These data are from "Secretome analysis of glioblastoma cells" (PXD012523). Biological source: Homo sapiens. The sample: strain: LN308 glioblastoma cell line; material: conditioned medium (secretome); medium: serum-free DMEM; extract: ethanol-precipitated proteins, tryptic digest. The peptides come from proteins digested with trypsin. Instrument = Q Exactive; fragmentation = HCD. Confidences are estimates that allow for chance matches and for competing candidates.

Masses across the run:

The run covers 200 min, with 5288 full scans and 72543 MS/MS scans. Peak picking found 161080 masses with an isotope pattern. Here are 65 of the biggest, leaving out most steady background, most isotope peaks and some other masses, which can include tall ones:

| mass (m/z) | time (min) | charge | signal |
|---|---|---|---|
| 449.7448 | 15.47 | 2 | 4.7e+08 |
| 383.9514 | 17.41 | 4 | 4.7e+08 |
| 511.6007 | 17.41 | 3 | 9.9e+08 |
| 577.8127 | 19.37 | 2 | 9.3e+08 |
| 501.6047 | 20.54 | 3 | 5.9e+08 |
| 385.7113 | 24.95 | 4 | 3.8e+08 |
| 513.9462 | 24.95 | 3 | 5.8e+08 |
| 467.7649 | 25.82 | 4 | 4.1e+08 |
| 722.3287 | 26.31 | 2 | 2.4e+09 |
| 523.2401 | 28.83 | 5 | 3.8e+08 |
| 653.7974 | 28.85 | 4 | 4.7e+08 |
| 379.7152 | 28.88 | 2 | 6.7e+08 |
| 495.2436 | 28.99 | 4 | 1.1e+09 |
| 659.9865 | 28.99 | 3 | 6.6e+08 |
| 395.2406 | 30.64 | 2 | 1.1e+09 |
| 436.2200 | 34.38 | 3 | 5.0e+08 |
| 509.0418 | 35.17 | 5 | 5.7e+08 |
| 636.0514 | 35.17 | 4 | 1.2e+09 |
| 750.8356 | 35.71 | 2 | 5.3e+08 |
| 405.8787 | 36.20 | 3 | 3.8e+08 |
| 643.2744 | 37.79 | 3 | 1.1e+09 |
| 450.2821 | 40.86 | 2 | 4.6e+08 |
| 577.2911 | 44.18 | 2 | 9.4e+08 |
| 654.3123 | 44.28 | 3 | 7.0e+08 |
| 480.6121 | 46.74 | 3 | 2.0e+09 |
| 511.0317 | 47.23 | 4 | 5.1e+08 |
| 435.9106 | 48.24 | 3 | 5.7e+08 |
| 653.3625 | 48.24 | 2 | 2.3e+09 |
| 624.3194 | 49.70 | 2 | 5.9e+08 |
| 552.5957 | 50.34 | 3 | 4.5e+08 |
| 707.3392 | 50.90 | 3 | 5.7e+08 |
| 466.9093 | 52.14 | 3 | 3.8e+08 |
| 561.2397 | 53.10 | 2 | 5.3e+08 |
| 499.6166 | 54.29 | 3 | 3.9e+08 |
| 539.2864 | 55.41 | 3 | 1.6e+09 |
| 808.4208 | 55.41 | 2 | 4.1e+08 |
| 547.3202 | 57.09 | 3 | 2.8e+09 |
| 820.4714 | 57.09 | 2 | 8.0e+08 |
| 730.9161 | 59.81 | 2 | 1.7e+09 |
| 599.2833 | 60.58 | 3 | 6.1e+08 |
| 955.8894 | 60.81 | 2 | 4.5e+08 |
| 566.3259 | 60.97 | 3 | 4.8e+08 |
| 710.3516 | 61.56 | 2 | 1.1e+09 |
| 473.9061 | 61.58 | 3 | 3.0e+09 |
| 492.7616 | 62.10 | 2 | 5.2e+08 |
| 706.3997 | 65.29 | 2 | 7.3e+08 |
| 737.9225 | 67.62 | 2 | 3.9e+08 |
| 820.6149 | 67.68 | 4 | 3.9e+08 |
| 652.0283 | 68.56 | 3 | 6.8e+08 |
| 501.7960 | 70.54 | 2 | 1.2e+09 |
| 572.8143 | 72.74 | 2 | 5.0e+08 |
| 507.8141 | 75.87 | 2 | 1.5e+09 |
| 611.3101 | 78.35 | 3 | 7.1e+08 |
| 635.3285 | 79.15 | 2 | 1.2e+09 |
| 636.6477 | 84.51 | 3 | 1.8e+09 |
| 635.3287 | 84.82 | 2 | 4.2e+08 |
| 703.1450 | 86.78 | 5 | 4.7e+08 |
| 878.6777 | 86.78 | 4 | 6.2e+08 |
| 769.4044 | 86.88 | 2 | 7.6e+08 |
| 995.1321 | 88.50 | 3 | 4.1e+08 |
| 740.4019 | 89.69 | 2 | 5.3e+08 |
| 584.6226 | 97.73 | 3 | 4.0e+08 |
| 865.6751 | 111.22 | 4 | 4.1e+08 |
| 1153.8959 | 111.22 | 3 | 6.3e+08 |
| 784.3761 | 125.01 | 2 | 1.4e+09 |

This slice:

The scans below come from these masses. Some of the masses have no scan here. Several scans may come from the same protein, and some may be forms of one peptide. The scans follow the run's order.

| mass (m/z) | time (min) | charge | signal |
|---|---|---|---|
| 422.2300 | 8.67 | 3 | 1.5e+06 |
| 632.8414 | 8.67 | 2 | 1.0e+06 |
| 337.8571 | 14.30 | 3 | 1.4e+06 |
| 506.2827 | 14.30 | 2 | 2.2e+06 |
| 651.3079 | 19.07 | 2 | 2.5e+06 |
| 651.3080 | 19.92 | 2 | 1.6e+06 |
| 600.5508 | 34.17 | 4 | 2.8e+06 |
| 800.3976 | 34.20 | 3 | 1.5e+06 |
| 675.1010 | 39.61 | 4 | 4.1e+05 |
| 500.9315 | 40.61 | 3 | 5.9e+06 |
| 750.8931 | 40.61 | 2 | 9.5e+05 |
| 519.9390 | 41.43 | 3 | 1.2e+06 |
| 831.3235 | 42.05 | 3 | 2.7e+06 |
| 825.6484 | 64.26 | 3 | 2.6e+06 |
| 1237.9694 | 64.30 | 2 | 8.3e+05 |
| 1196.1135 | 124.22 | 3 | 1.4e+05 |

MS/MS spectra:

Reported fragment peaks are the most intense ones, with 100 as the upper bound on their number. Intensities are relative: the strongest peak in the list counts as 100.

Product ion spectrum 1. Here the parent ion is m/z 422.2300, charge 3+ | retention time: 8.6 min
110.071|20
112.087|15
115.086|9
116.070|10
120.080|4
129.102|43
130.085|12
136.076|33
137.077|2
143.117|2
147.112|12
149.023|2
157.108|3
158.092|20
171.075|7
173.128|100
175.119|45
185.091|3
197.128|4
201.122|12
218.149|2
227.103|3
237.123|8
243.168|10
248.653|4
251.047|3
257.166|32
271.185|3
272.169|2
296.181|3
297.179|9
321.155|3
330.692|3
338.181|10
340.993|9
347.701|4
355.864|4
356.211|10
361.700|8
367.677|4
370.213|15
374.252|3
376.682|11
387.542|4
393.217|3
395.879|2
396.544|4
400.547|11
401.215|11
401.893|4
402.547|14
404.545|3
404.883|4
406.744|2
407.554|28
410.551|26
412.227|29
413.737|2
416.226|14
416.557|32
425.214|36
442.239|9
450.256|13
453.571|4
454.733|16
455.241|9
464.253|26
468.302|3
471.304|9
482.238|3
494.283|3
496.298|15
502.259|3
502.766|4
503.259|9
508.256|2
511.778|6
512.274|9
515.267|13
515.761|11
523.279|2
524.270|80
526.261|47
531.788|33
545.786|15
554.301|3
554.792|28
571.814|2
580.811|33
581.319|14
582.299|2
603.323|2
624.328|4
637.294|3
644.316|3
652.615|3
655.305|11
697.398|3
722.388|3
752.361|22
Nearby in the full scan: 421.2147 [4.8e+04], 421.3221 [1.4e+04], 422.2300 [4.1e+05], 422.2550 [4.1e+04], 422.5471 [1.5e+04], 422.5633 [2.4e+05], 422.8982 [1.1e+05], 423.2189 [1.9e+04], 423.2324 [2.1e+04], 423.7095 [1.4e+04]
Assigned peaks: y1 (175.119) | y2 (338.181) | y3 (425.214) | y4 (526.261) | y5 (655.305) | y6 (752.361) | y6 2+ (376.682) | y7 2+ (454.733) | y9 3+ (393.217) | b2 (201.122) | b4 2+ (257.166) | b6 2+ (370.213) | b8 2+ (464.253) | b9 2+ (545.786) | y1-H2O (157.108) | y1-NH3 (158.092) | y2-NH3 (321.155) | y4-H2O (508.256) | y5-H2O (637.294) | y6-H2O 2+ (367.677) | y8-NH3 2+ (524.270) | y9-NH3 2+ (580.811) | b4-NH3 (496.298) | b4-NH3 2+ (248.653) | b5-NH3 2+ (297.179) | b6-NH3 (722.388) | b6-NH3 2+ (361.700) | b7-NH3 2+ (412.227) | a2 (173.128) | prec-H2O 3+ (416.226) | prec-NH3 3+ (416.557) | internal PE (227.103) | Imm-R-NH3 (112.087) | Imm-Y (136.076) | Imm-Y isotope (137.077)
Top candidate: SLRRPETSYR (very strong, 99%)

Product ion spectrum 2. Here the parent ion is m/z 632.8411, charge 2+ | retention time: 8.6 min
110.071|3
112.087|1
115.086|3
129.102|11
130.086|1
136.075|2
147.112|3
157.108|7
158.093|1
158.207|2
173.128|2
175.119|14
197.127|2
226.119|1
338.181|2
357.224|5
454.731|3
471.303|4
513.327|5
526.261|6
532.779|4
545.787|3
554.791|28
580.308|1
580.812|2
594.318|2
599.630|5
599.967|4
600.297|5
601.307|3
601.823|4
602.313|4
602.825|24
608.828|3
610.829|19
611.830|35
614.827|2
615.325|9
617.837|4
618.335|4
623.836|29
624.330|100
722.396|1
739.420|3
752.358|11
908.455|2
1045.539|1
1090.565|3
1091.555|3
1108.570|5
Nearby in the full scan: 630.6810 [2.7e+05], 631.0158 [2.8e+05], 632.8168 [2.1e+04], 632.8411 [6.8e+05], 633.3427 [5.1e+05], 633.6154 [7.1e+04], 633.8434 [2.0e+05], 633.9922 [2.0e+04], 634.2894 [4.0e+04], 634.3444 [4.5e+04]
Same neutral mass as scan 1, in a different charge state and at about the same time. Recurring here: that scan's b9 2+, y1, y2, y4, y6 and y7 2+.
Assigned peaks: y1 (175.119) | y2 (338.181) | y4 (526.261) | y6 (752.358) | y7 (908.455) | y7 2+ (454.731) | y8 2+ (532.779) | b3 (357.224) | b4 (513.327) | b6 (739.420) | b9 (1090.565) | b9 2+ (545.787) | y1-H2O (157.108) | y1-NH3 (158.093) | y9-NH3 2+ (580.812) | b6-NH3 (722.396) | a2 (173.128) | prec-H2O 2+ (623.836) | prec-NH3 2+ (624.330) | Imm-R-NH3 (112.087) | Imm-Y (136.075)
Top candidate: SLRRPETSYR (very strong, 99%)

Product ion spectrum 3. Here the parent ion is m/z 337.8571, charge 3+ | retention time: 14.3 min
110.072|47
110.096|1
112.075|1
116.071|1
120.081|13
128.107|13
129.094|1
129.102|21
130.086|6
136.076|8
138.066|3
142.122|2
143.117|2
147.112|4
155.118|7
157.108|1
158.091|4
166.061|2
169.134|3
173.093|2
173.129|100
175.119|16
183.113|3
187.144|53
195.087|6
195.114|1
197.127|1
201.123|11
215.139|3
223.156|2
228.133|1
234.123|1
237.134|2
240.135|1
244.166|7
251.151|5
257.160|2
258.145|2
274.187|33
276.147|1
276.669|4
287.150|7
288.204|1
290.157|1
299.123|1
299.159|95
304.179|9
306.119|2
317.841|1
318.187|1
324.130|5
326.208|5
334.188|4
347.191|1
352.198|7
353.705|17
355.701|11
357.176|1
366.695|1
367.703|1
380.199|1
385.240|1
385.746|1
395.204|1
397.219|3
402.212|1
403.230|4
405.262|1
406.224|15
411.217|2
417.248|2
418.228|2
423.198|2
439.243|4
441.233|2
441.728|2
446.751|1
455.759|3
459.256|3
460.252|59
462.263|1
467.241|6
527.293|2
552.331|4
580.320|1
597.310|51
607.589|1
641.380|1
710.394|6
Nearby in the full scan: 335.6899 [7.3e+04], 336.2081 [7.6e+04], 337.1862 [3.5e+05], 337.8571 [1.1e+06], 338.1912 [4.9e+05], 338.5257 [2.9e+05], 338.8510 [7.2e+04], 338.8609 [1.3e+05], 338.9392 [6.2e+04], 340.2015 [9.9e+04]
Assigned peaks: y1 (175.119) | y2 (274.187) | y3 (403.230) | y4 (460.252) | y5 (597.310) | y5 2+ (299.159) | y6 (710.394) | y6 2+ (355.701) | y7 2+ (406.224) | y8 2+ (455.759) | b2 (201.123) | y1-H2O (157.108) | y1-NH3 (158.091) | y2-NH3 (257.160) | y5-H2O 2+ (290.157) | y6-NH3 2+ (347.191) | y7-H2O 2+ (397.219) | y8-H2O 2+ (446.751) | b2-H2O (183.113) | a2 (173.129) | internal TL-CO (187.144) | internal HG (195.087) | internal TL-H2O (197.127) | internal TL (215.139) | internal LH-CO (223.156) | internal LH (251.151) | internal HGE-H2O (306.119) | internal HGE (324.130) | internal TLH-H2O (334.188) | internal TLH (352.198) | internal HGEV (423.198) | Imm-H (110.072)
Top candidate: TVTLHGEVR (very strong, 99%)

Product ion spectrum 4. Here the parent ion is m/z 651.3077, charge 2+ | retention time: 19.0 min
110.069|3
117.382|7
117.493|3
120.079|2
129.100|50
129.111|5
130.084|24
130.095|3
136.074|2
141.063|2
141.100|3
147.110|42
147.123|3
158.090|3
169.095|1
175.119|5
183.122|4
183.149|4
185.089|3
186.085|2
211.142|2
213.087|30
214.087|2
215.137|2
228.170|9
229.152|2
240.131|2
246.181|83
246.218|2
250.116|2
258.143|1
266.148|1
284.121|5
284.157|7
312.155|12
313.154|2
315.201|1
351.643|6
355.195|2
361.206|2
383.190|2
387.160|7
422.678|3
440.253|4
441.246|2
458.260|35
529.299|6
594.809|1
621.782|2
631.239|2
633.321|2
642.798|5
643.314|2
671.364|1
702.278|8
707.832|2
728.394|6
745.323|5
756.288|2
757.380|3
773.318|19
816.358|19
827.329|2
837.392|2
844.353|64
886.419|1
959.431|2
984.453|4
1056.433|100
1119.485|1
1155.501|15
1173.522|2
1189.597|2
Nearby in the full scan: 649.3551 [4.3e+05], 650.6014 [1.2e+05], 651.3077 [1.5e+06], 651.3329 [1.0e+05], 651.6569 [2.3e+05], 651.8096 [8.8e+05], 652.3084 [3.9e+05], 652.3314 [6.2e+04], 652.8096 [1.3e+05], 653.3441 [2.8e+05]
Assigned peaks: y1 (147.110) | y2 (246.181) | y3 (361.206) | y4 (458.260) | y5 (529.299) | y7 (671.364) | y11 (1119.485) | b1 (183.122) | b5 (631.239) | b6 (702.278) | b6 2+ (351.643) | b7 (773.318) | b7 2+ (387.160) | b8 (844.353) | b8 2+ (422.678) | b10 (1056.433) | b11 (1155.501) | y1-H2O (129.100) | y1-NH3 (130.084) | y2-H2O (228.170) | y2-NH3 (229.152) | y4-H2O (440.253) | b7-NH3 (756.288) | b8-NH3 (827.329) | a7 (745.323) | a8 (816.358) | prec-NH3 2+ (642.798) | internal AP (169.095) | internal PD-CO (185.089) | internal PD (213.087) | internal AAP (240.131) | internal APD (284.121) | internal PDV (312.155) | internal APDV (383.190)
Top candidate: (+26)-RAC(cam)GC(cam)AAAPDVK (moderate, 75%)

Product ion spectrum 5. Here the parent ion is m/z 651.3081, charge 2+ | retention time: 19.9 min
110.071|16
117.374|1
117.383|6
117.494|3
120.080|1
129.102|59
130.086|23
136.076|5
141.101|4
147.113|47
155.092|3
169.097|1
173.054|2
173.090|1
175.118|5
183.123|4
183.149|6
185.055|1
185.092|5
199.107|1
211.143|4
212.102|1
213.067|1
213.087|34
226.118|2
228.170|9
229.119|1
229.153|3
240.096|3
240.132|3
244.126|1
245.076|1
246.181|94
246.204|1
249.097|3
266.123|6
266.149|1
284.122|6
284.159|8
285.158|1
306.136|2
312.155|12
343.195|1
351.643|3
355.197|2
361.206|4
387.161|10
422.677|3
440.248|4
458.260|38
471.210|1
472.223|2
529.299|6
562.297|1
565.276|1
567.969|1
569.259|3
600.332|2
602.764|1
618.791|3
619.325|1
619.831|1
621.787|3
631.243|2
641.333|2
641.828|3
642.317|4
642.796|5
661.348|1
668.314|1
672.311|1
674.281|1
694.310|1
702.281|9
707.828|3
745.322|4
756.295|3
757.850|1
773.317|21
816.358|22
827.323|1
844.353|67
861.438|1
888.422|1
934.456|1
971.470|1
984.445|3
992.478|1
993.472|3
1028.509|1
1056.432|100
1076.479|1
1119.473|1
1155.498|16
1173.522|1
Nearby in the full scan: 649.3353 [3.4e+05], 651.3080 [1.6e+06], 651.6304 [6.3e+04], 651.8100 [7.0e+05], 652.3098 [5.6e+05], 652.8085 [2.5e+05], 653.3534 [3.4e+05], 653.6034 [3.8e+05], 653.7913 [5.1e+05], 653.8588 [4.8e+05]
Assigned peaks: y1 (147.113) | y2 (246.181) | y3 (361.206) | y4 (458.260) | y5 (529.299) | y6 (600.332) | y9 (888.422) | b1 (183.123) | b4 (471.210) | b5 (631.243) | b6 (702.281) | b6 2+ (351.643) | b7 (773.317) | b7 2+ (387.161) | b8 (844.353) | b8 2+ (422.677) | b10 (1056.432) | b11 (1155.498) | y1-H2O (129.102) | y1-NH3 (130.086) | y2-H2O (228.170) | y2-NH3 (229.153) | y3-H2O (343.195) | y4-H2O (440.248) | b7-NH3 (756.295) | b8-NH3 (827.323) | a6 (674.281) | a7 (745.322) | a8 (816.358) | prec-NH3 2+ (642.796) | internal AP-CO (141.101) | internal AP (169.097) | internal PD-CO (185.092) | internal PD (213.087) | internal AAP (240.132) | internal APD (284.122) | internal PDV (312.155)
Top candidate: (+26)-RAC(cam)GC(cam)AAAPDVK (moderate, 75%)

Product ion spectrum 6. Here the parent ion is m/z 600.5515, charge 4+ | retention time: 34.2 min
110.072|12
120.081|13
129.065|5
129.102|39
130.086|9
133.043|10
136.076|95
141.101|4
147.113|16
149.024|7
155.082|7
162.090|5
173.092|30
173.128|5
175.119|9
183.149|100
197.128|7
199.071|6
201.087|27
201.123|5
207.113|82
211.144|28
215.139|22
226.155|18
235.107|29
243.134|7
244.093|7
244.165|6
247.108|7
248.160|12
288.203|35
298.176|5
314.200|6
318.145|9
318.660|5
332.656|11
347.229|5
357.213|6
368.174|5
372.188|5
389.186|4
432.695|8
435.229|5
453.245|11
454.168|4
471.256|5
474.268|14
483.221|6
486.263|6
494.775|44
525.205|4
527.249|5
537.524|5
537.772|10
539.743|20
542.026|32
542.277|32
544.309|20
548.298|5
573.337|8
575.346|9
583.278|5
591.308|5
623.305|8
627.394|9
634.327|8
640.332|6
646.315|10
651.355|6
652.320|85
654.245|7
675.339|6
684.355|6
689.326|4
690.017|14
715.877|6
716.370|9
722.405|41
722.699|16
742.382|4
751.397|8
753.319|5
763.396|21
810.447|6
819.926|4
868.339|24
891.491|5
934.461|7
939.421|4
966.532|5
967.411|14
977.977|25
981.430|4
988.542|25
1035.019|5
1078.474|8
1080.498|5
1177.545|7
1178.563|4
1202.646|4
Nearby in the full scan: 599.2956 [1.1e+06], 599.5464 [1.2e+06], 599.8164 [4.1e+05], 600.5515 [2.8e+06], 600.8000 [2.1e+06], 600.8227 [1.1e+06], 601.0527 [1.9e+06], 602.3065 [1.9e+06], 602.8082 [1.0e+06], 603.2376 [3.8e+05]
Assigned peaks: y1 (147.113) | y2 (248.160) | y5 (548.298) | y7 (763.396) | y8 (891.491) | y9 (988.542) | y9 2+ (494.775) | y10 2+ (544.309) | y11 (1202.646) | y12 2+ (651.355) | y13 2+ (715.877) | y14 2+ (751.397) | y15 2+ (819.926) | y18 2+ (934.461) | y18 3+ (623.305) | y19 2+ (977.977) | y19 3+ (652.320) | y20 3+ (690.017) | y21 4+ (542.026) | b2 (235.107) | b7 (646.315) | y1-H2O (129.102) | y1-NH3 (130.086) | y9-NH3 2+ (486.263) | a2 (207.113) | internal PIS (298.176) | internal PISGGD (527.249) | Imm-H (110.072) | Imm-Y (136.076) | y21 4+ isotope (542.277)
Top candidate: YAPISGGDHAEVDVPKSQQATTK (very strong, 99%)

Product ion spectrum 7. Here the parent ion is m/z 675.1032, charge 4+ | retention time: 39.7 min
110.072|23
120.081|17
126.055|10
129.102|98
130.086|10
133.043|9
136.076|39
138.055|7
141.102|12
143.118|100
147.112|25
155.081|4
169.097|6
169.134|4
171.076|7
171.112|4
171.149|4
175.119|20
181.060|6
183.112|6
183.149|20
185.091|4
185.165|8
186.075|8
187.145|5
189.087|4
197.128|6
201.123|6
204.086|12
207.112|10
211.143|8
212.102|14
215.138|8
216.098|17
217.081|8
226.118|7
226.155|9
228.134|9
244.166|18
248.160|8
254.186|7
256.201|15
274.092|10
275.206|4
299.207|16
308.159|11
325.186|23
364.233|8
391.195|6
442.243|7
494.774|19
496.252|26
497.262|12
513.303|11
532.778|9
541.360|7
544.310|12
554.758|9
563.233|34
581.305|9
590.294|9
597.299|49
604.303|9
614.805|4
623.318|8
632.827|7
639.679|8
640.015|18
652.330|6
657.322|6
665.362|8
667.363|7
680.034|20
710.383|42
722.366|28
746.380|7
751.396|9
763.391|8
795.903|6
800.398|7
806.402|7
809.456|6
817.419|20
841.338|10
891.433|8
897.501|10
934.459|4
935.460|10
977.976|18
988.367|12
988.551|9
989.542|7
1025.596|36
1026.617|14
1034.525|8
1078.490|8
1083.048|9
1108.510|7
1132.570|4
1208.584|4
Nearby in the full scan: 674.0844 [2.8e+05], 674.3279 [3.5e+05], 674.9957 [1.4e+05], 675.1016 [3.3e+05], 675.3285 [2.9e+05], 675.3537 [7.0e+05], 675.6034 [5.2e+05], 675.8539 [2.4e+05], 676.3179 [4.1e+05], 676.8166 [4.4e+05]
Compared with scan 6, the neutral mass is about 298.21 Da heavier. Recurring here: scan 6's y1, y2, y7, y9 2+, y10 2+, y14 2+, y18 2+ and y19 2+.
Assigned peaks: y1 (147.112) | y2 (248.160) | y7 (763.391) | y9 2+ (494.774) | y10 2+ (544.310) | y14 2+ (751.396) | y17 3+ (604.303) | y18 2+ (934.459) | y19 2+ (977.976) | y20 2+ (1034.525) | y21 2+ (1083.048) | y21 3+ (722.366) | y23 3+ (800.398) | b1 (171.112) | b2 (299.207) | b23 3+ (817.419) | y1-H2O (129.102) | y1-NH3 (130.086) | b2-H2O 2+ (141.102) | b11-NH3 2+ (590.294) | a1 (143.118) | Imm-H (110.072) | Imm-Y (136.076)
Top candidate: (cam)-IKYAPISGGDHAEVDVPKSQQATTK (weak, 55%); IK(cam)YAPISGGDHAEVDVPKSQQATTK (very weak, 30%)
These differ only in where the modification sits.

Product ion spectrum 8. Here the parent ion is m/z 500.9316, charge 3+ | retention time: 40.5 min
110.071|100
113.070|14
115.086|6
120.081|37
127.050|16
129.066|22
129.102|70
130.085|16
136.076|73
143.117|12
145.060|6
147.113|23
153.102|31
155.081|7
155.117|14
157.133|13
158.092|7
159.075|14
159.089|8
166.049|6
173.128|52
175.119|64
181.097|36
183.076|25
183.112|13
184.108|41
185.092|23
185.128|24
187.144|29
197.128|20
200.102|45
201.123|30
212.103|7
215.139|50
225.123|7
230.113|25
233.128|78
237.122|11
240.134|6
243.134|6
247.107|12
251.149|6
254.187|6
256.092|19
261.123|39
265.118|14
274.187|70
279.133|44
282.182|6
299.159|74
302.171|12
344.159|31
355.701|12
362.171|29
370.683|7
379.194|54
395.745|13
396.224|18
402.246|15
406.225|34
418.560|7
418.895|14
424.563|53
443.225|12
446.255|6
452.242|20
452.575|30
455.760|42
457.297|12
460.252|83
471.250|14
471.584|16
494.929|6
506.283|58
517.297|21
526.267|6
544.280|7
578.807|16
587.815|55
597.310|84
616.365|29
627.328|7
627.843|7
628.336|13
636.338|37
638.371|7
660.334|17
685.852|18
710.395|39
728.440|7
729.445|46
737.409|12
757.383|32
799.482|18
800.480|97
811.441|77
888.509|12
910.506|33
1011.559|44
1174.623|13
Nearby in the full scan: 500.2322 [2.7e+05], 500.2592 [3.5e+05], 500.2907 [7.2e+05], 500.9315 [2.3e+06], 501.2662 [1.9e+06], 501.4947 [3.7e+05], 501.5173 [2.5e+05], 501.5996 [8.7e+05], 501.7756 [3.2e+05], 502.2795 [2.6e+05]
Relative to scan 3, this peptide measures about 489.22 Da heavier. The peaks in common include scan 3's y2, y4, y5, y5 2+, y6, y6 2+, y7 2+ and y8 2+.
Assigned peaks: y1 (175.119) | y2 (274.187) | y4 (460.252) | y5 (597.310) | y5 2+ (299.159) | y6 (710.395) | y6 2+ (355.701) | y7 (811.441) | y7 2+ (406.225) | y8 (910.506) | y8 2+ (455.760) | y9 (1011.559) | y9 2+ (506.283) | y10 (1174.623) | y10 2+ (587.815) | y11 2+ (636.338) | y11 3+ (424.563) | b2 (129.066) | b3 (230.113) | y1-NH3 (158.092) | y4-NH3 (443.225) | y10-H2O 2+ (578.807) | b3-H2O (212.103) | prec-H2O 3+ (494.929) | internal GT (159.075) | internal TV-CO (173.128) | internal TV-H2O (183.112) | internal TL-CO (187.144) | internal TL-H2O (197.128) | internal TV (201.123) | internal TL (215.139) | internal PY-CO (233.128) | internal YT-CO (237.122) | internal YT-H2O (247.107) | internal LH (251.149) | internal PY (261.123) | internal YT (265.118) | internal TVT (302.171) | internal TPY-H2O (344.159) | internal TPY (362.171) | Imm-H (110.071) | Imm-Y (136.076)
Top candidate: AGTPYTVTLHGEVR (very strong, 99%)

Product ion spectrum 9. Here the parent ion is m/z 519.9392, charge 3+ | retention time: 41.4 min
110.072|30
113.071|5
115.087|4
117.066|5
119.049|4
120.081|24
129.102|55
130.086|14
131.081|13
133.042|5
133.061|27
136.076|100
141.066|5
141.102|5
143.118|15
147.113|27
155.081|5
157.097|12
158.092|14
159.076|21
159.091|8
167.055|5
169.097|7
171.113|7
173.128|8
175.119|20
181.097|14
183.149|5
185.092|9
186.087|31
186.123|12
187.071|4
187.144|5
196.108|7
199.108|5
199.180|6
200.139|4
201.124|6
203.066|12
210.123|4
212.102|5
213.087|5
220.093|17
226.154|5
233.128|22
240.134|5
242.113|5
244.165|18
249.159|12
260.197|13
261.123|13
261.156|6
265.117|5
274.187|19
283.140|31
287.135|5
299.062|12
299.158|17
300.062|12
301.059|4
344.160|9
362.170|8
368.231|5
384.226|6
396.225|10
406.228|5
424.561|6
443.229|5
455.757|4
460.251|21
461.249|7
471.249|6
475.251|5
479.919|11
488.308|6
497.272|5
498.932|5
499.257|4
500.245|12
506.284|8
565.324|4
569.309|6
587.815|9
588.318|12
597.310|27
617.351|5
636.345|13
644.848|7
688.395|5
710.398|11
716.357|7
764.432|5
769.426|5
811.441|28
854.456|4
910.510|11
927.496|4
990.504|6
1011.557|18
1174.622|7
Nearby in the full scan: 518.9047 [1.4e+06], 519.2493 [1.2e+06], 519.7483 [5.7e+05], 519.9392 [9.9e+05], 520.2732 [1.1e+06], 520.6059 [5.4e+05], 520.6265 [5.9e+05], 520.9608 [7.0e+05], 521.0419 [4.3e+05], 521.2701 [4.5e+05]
Relative to scan 8, the neutral mass is about 57.02 Da heavier. The peaks in common include that scan's y8, y8 2+, y9, y9 2+, y10, y10 2+, y11 2+ and y11 3+. Moved by the same mass: that scan's b2 to 186.087, b3 to 287.135.
Assigned peaks: y1 (175.119) | y2 (274.187) | y4 (460.251) | y5 (597.310) | y5 2+ (299.158) | y6 (710.398) | y7 (811.441) | y7 2+ (406.228) | y8 (910.510) | y8 2+ (455.757) | y9 (1011.557) | y9 2+ (506.284) | y10 (1174.622) | y10 2+ (587.815) | y11 2+ (636.345) | y11 3+ (424.561) | b2 (186.087) | b3 (287.135) | y4-NH3 (443.229) | y9-H2O 2+ (497.272) | a2 (158.092) | internal TPY-H2O (344.160) | internal TPY (362.170) | Imm-H (110.072) | Imm-Y (136.076) | y10 2+ isotope (588.318)
Top candidate: (cam)-AGTPYTVTLHGEVR (moderate, 70%)

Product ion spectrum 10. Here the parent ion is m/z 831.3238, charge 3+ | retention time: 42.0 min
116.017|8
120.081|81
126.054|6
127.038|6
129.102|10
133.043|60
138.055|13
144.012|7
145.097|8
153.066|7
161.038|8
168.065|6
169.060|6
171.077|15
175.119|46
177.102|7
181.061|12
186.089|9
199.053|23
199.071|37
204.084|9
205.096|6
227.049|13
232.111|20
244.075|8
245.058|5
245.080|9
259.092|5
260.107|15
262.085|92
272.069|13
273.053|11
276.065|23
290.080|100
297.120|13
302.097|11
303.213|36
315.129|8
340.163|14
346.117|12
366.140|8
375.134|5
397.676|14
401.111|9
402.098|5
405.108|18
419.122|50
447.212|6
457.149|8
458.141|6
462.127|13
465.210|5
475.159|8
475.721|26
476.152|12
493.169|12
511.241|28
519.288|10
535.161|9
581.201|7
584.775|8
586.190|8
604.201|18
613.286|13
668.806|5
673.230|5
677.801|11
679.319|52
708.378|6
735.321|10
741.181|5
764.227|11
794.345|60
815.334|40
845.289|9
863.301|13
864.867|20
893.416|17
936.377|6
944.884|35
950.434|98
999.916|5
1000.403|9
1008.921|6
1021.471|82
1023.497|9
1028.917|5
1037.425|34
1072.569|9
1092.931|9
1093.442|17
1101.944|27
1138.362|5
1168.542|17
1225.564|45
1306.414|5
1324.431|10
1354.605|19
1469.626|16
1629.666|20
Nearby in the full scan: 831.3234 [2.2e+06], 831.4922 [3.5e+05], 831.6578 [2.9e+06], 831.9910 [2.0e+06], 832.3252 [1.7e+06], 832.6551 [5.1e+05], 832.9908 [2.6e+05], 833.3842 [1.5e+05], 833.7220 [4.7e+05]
Assigned peaks: y1 (175.119) | y2 (303.213) | y4 (519.288) | y5 (679.319) | y5 2+ (340.163) | y6 (794.345) | y6 2+ (397.676) | y7 (893.416) | y7 2+ (447.212) | y8 (950.434) | y8 2+ (475.721) | y9 (1021.471) | y9 2+ (511.241) | y10 (1168.542) | y10 2+ (584.775) | y11 (1225.564) | y11 2+ (613.286) | y12 (1354.605) | y12 2+ (677.801) | y13 (1469.626) | y13 2+ (735.321) | y14 (1629.666) | y14 2+ (815.334) | y15 2+ (864.867) | y16 2+ (944.884) | y17 2+ (1008.921) | y18 2+ (1037.425) | y19 2+ (1101.944) | b2 (290.080) | b3 (419.122) | b5 (604.201) | b6 (764.227) | b7 (863.301) | b9 (1138.362) | b11 (1324.431) | y12-H2O 2+ (668.806) | y16-NH3 2+ (936.377) | y17-H2O 2+ (999.916) | y17-NH3 2+ (1000.403) | y18-NH3 2+ (1028.917) | y19-H2O 2+ (1092.931) | b2-H2O (272.069) | b3-H2O (401.111) | b5-H2O (586.190) | b7-H2O (845.289) | b11-H2O (1306.414) | a1 (133.043) | a2 (262.085) | internal GF-CO (177.102) | internal GQ (186.089) | internal GF (205.096) | internal C(cam)V-CO (232.111) | internal EE (259.092) | internal C(cam)V (260.107) | internal C(cam)D (276.065) | internal EGQ-H2O (297.120) | internal DEG (302.097) | internal EGQ (315.129) | internal GQC(cam) (346.117) | internal VC(cam)D (375.134) | internal C(cam)DE (405.108) | internal C(cam)DEG (462.127) | internal EGQC(cam) (475.159) | internal C(cam)VC(cam)D (535.161) | Imm-F (120.081)
Top candidate: C(cam)EEGQC(cam)VC(cam)DEGFAGVDC(cam)SEKR (very strong, 99%)

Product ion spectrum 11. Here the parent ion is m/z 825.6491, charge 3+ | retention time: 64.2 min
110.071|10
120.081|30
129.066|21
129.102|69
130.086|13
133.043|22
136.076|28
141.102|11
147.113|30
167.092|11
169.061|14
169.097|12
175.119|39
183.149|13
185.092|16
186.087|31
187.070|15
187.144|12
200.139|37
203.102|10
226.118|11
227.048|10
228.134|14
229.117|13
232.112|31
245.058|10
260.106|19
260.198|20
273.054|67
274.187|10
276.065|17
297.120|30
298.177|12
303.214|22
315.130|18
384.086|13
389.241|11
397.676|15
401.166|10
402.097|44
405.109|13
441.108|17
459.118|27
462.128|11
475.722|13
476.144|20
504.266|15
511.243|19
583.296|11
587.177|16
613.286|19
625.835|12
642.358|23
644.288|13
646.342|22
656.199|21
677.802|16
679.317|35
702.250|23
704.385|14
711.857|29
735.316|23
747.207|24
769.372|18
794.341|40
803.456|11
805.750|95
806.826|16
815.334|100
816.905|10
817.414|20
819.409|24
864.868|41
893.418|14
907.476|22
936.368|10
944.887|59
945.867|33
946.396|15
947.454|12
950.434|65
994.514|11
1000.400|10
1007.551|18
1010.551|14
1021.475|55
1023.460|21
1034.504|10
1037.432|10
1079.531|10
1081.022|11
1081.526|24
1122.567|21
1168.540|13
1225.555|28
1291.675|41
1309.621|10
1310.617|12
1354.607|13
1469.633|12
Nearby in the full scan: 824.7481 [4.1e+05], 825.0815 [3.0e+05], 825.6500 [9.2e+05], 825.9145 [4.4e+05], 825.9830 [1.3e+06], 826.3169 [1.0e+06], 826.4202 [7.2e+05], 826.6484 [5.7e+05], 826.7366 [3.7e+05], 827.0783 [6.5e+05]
Compared with scan 10, this peptide measures about 17.02 Da lighter. The peaks in common include scan 10's y12, y12 2+, y13, y13 2+, y14 2+, y15 2+, y16 2+ and y18 2+. Shifted by that mass: that scan's b2 to 273.054, b3 to 402.097, b5 to 587.177, b6 to 747.207.
Assigned peaks: y1 (175.119) | y2 (303.214) | y5 (679.317) | y6 (794.341) | y6 2+ (397.676) | y7 (893.418) | y8 (950.434) | y8 2+ (475.722) | y9 (1021.475) | y9 2+ (511.243) | y10 (1168.540) | y11 (1225.555) | y11 2+ (613.286) | y12 (1354.607) | y12 2+ (677.802) | y13 (1469.633) | y13 2+ (735.316) | y14 2+ (815.334) | y15 2+ (864.868) | y16 2+ (944.887) | y18 2+ (1037.432) | b2 (273.054) | b3 (402.097) | b4 (459.118) | b5 (587.177) | b6 (747.207) | y14-NH3 2+ (806.826) | y16-NH3 2+ (936.368) | y17-NH3 2+ (1000.400) | b3-H2O (384.086) | b4-H2O (441.108) | a2 (245.058) | internal AG (129.066) | internal EG-H2O (169.061) | internal GQ (186.087) | internal EG (187.070) | internal AGV (228.134) | internal C(cam)V-CO (232.112) | internal C(cam)V (260.106) | internal C(cam)D (276.065) | internal EGQ-H2O (297.120) | internal EGQ (315.130) | internal C(cam)DE (405.109) | internal C(cam)DEG (462.128) | Imm-F (120.081) | Imm-C(cam) (133.043)
Top candidate: C(pyrocam)EEGQC(cam)VC(cam)DEGFAGVDC(cam)SEKR (moderate, 75%)

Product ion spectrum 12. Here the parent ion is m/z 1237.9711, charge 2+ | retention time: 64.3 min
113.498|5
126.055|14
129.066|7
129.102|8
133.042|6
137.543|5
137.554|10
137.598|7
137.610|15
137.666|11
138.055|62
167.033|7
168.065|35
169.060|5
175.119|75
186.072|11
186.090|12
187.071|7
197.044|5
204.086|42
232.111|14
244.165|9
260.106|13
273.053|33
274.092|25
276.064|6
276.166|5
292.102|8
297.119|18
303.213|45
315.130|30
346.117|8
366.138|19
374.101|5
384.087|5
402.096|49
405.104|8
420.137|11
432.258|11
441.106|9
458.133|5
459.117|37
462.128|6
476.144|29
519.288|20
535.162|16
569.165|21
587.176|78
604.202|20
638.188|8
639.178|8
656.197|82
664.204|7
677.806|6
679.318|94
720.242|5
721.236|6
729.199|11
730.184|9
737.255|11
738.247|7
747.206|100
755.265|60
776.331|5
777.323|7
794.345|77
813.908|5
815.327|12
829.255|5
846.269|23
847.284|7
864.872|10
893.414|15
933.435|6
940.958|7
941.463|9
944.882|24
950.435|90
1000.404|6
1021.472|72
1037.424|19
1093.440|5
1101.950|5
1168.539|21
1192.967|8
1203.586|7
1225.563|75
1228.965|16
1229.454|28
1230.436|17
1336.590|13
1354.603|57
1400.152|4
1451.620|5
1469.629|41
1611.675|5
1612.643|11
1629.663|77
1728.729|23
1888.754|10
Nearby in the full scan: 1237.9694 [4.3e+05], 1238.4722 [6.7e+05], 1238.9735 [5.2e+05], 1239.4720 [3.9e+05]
Relative to scan 10, the neutral mass is about 17.02 Da lighter. Shared peaks include that scan's y12 2+, y13, y14, y14 2+, y15 2+, y16 2+, y18 2+ and y19 2+. Moved by the same mass: scan 10's b2 to 273.053, b3 to 402.096, b5 to 587.176, b6 to 747.206, b7 to 846.269.
Assigned peaks: y1 (175.119) | y2 (303.213) | y3 (432.258) | y4 (519.288) | y5 (679.318) | y6 (794.345) | y7 (893.414) | y8 (950.435) | y9 (1021.472) | y10 (1168.539) | y11 (1225.563) | y12 (1354.603) | y12 2+ (677.806) | y13 (1469.629) | y14 (1629.663) | y14 2+ (815.327) | y15 (1728.729) | y15 2+ (864.872) | y16 (1888.754) | y16 2+ (944.882) | y18 2+ (1037.424) | y19 2+ (1101.950) | b2 (273.053) | b3 (402.096) | b4 (459.117) | b5 (587.176) | b6 (747.206) | b7 (846.269) | y6-H2O (776.331) | y6-NH3 (777.323) | y12-H2O (1336.590) | y13-H2O (1451.620) | y14-NH3 (1612.643) | y17-NH3 2+ (1000.404) | y19-NH3 2+ (1093.440) | b3-H2O (384.087) | b4-H2O (441.106) | b5-H2O (569.165) | b6-H2O (729.199) | b6-NH3 (730.184) | b7-NH3 (829.255) | a3 (374.101) | prec-H2O 2+ (1228.965) | prec-NH3 2+ (1229.454) | internal AG (129.066) | internal EG-H2O (169.060) | internal EG (187.071) | internal C(cam)V-CO (232.111) | internal C(cam)V (260.106) | internal C(cam)D (276.064) | internal EGQ-H2O (297.119) | internal EGQ (315.130) | internal GQC(cam) (346.117) | internal C(cam)DE (405.104) | internal C(cam)VC(cam) (420.137) | internal C(cam)DEG (462.128) | internal C(cam)VC(cam)D (535.162) | Imm-C(cam) (133.042)
Top candidate: C(pyrocam)EEGQC(cam)VC(cam)DEGFAGVDC(cam)SEKR (moderate, 75%)

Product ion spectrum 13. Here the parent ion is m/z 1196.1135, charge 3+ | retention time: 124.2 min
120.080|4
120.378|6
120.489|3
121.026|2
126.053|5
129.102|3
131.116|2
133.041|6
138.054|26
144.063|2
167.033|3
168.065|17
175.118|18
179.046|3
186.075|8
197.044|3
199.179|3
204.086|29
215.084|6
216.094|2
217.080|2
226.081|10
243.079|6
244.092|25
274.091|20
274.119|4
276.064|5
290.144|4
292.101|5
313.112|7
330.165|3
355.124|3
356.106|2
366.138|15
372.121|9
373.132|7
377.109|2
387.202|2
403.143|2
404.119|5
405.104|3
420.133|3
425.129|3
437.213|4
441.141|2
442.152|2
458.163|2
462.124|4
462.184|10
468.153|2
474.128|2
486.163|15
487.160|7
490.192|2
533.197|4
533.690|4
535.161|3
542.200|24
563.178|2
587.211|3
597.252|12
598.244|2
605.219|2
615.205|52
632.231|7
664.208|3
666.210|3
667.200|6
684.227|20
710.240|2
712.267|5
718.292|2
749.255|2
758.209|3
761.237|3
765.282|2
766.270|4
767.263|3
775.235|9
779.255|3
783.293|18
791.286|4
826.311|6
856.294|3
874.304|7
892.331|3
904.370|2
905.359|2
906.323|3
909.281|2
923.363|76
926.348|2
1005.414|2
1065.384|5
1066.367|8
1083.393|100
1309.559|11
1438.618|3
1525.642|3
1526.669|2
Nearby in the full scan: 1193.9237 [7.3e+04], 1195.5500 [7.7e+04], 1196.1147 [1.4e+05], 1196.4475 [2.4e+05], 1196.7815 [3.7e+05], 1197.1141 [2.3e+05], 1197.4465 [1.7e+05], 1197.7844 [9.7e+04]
Assigned peaks: y1 (175.118) | y2 (290.144) | y3 (437.213) | y5 (712.267) | y6 (826.311) | y7 (923.363) | y7 2+ (462.184) | y8 (1083.393) | y8 2+ (542.200) | y10 (1309.559) | y12 (1525.642) | b5 (632.231) | y7-H2O (905.359) | y8-H2O (1065.384) | y8-NH3 (1066.367) | y8-H2O 2+ (533.197) | y8-NH3 2+ (533.690) | y14-NH3 2+ (892.331) | b4-NH3 (486.163) | b5-NH3 (615.205) | b6-NH3 (775.235) | b7-NH3 (874.304) | a1 (133.041) | internal SE (217.080) | internal EN-H2O (226.081) | internal EN (244.092) | internal IC(cam) (274.119) | internal C(cam)D (276.064) | internal SEL (330.165) | internal ENE-H2O (355.124) | internal ENE (373.132) | internal C(cam)SE (377.109) | internal LIC(cam) (387.202) | internal TGED (403.143) | internal NEC(cam) (404.119) | internal C(cam)DE (405.104) | internal C(cam)VC(cam) (420.133) | internal C(cam)DEG (462.124) | internal C(cam)PND (487.160) | internal C(cam)SEL (490.192) | internal C(cam)VC(cam)D (535.161) | internal PNDC(cam)FD (749.255) | Imm-F (120.080)
Top candidate: C(cam)VENEC(cam)VC(cam)DEGFTGEDC(cam)SELIC(cam)PNDC(cam)FDR (strong, 90%)

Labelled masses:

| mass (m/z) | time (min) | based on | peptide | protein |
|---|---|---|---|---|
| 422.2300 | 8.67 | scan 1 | SLRRPETSYR | TNC |
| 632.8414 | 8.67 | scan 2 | SLRRPETSYR | TNC |
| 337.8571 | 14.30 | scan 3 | TVTLHGEVR | TNC |
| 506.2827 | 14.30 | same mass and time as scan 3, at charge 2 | TVTLHGEVR | TNC |
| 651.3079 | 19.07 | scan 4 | (+26)-RAC(cam)GC(cam)AAAPDVK (uncertain) | TNC, if the peptide is right |
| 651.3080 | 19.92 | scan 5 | (+26)-RAC(cam)GC(cam)AAAPDVK (uncertain) | TNC, if the peptide is right |
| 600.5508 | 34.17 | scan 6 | YAPISGGDHAEVDVPKSQQATTK | TNC |
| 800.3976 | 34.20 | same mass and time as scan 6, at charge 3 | YAPISGGDHAEVDVPKSQQATTK | TNC |
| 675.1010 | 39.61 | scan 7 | (cam)-IKYAPISGGDHAEVDVPKSQQATTK (uncertain) | TNC, if the peptide is right |
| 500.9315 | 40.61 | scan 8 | AGTPYTVTLHGEVR | TNC |
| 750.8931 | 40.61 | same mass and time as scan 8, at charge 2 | AGTPYTVTLHGEVR | TNC |
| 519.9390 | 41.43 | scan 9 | (cam)-AGTPYTVTLHGEVR (uncertain) | TNC, if the peptide is right |
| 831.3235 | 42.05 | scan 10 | C(cam)EEGQC(cam)VC(cam)DEGFAGVDC(cam)SEKR | TNC |
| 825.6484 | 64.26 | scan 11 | C(pyrocam)EEGQC(cam)VC(cam)DEGFAGVDC(cam)SEKR (uncertain) | TNC, if the peptide is right |
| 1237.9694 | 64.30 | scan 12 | C(pyrocam)EEGQC(cam)VC(cam)DEGFAGVDC(cam)SEKR (uncertain) | TNC, if the peptide is right |
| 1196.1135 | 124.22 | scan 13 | C(cam)VENEC(cam)VC(cam)DEGFTGEDC(cam)SELIC(cam)PNDC(cam)FDR | TNC |

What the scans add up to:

- Scans 1, 2, 3, 6, 8, 10 and 13: 6 peptides of Tenascin (TNC, P24821). These scans cover residues 294-322, 356-376, 760-769, 927-949 and 1318-1331 of its 2201 residues. Scans 4, 5, 7, 9, 11 and 12 may belong here too.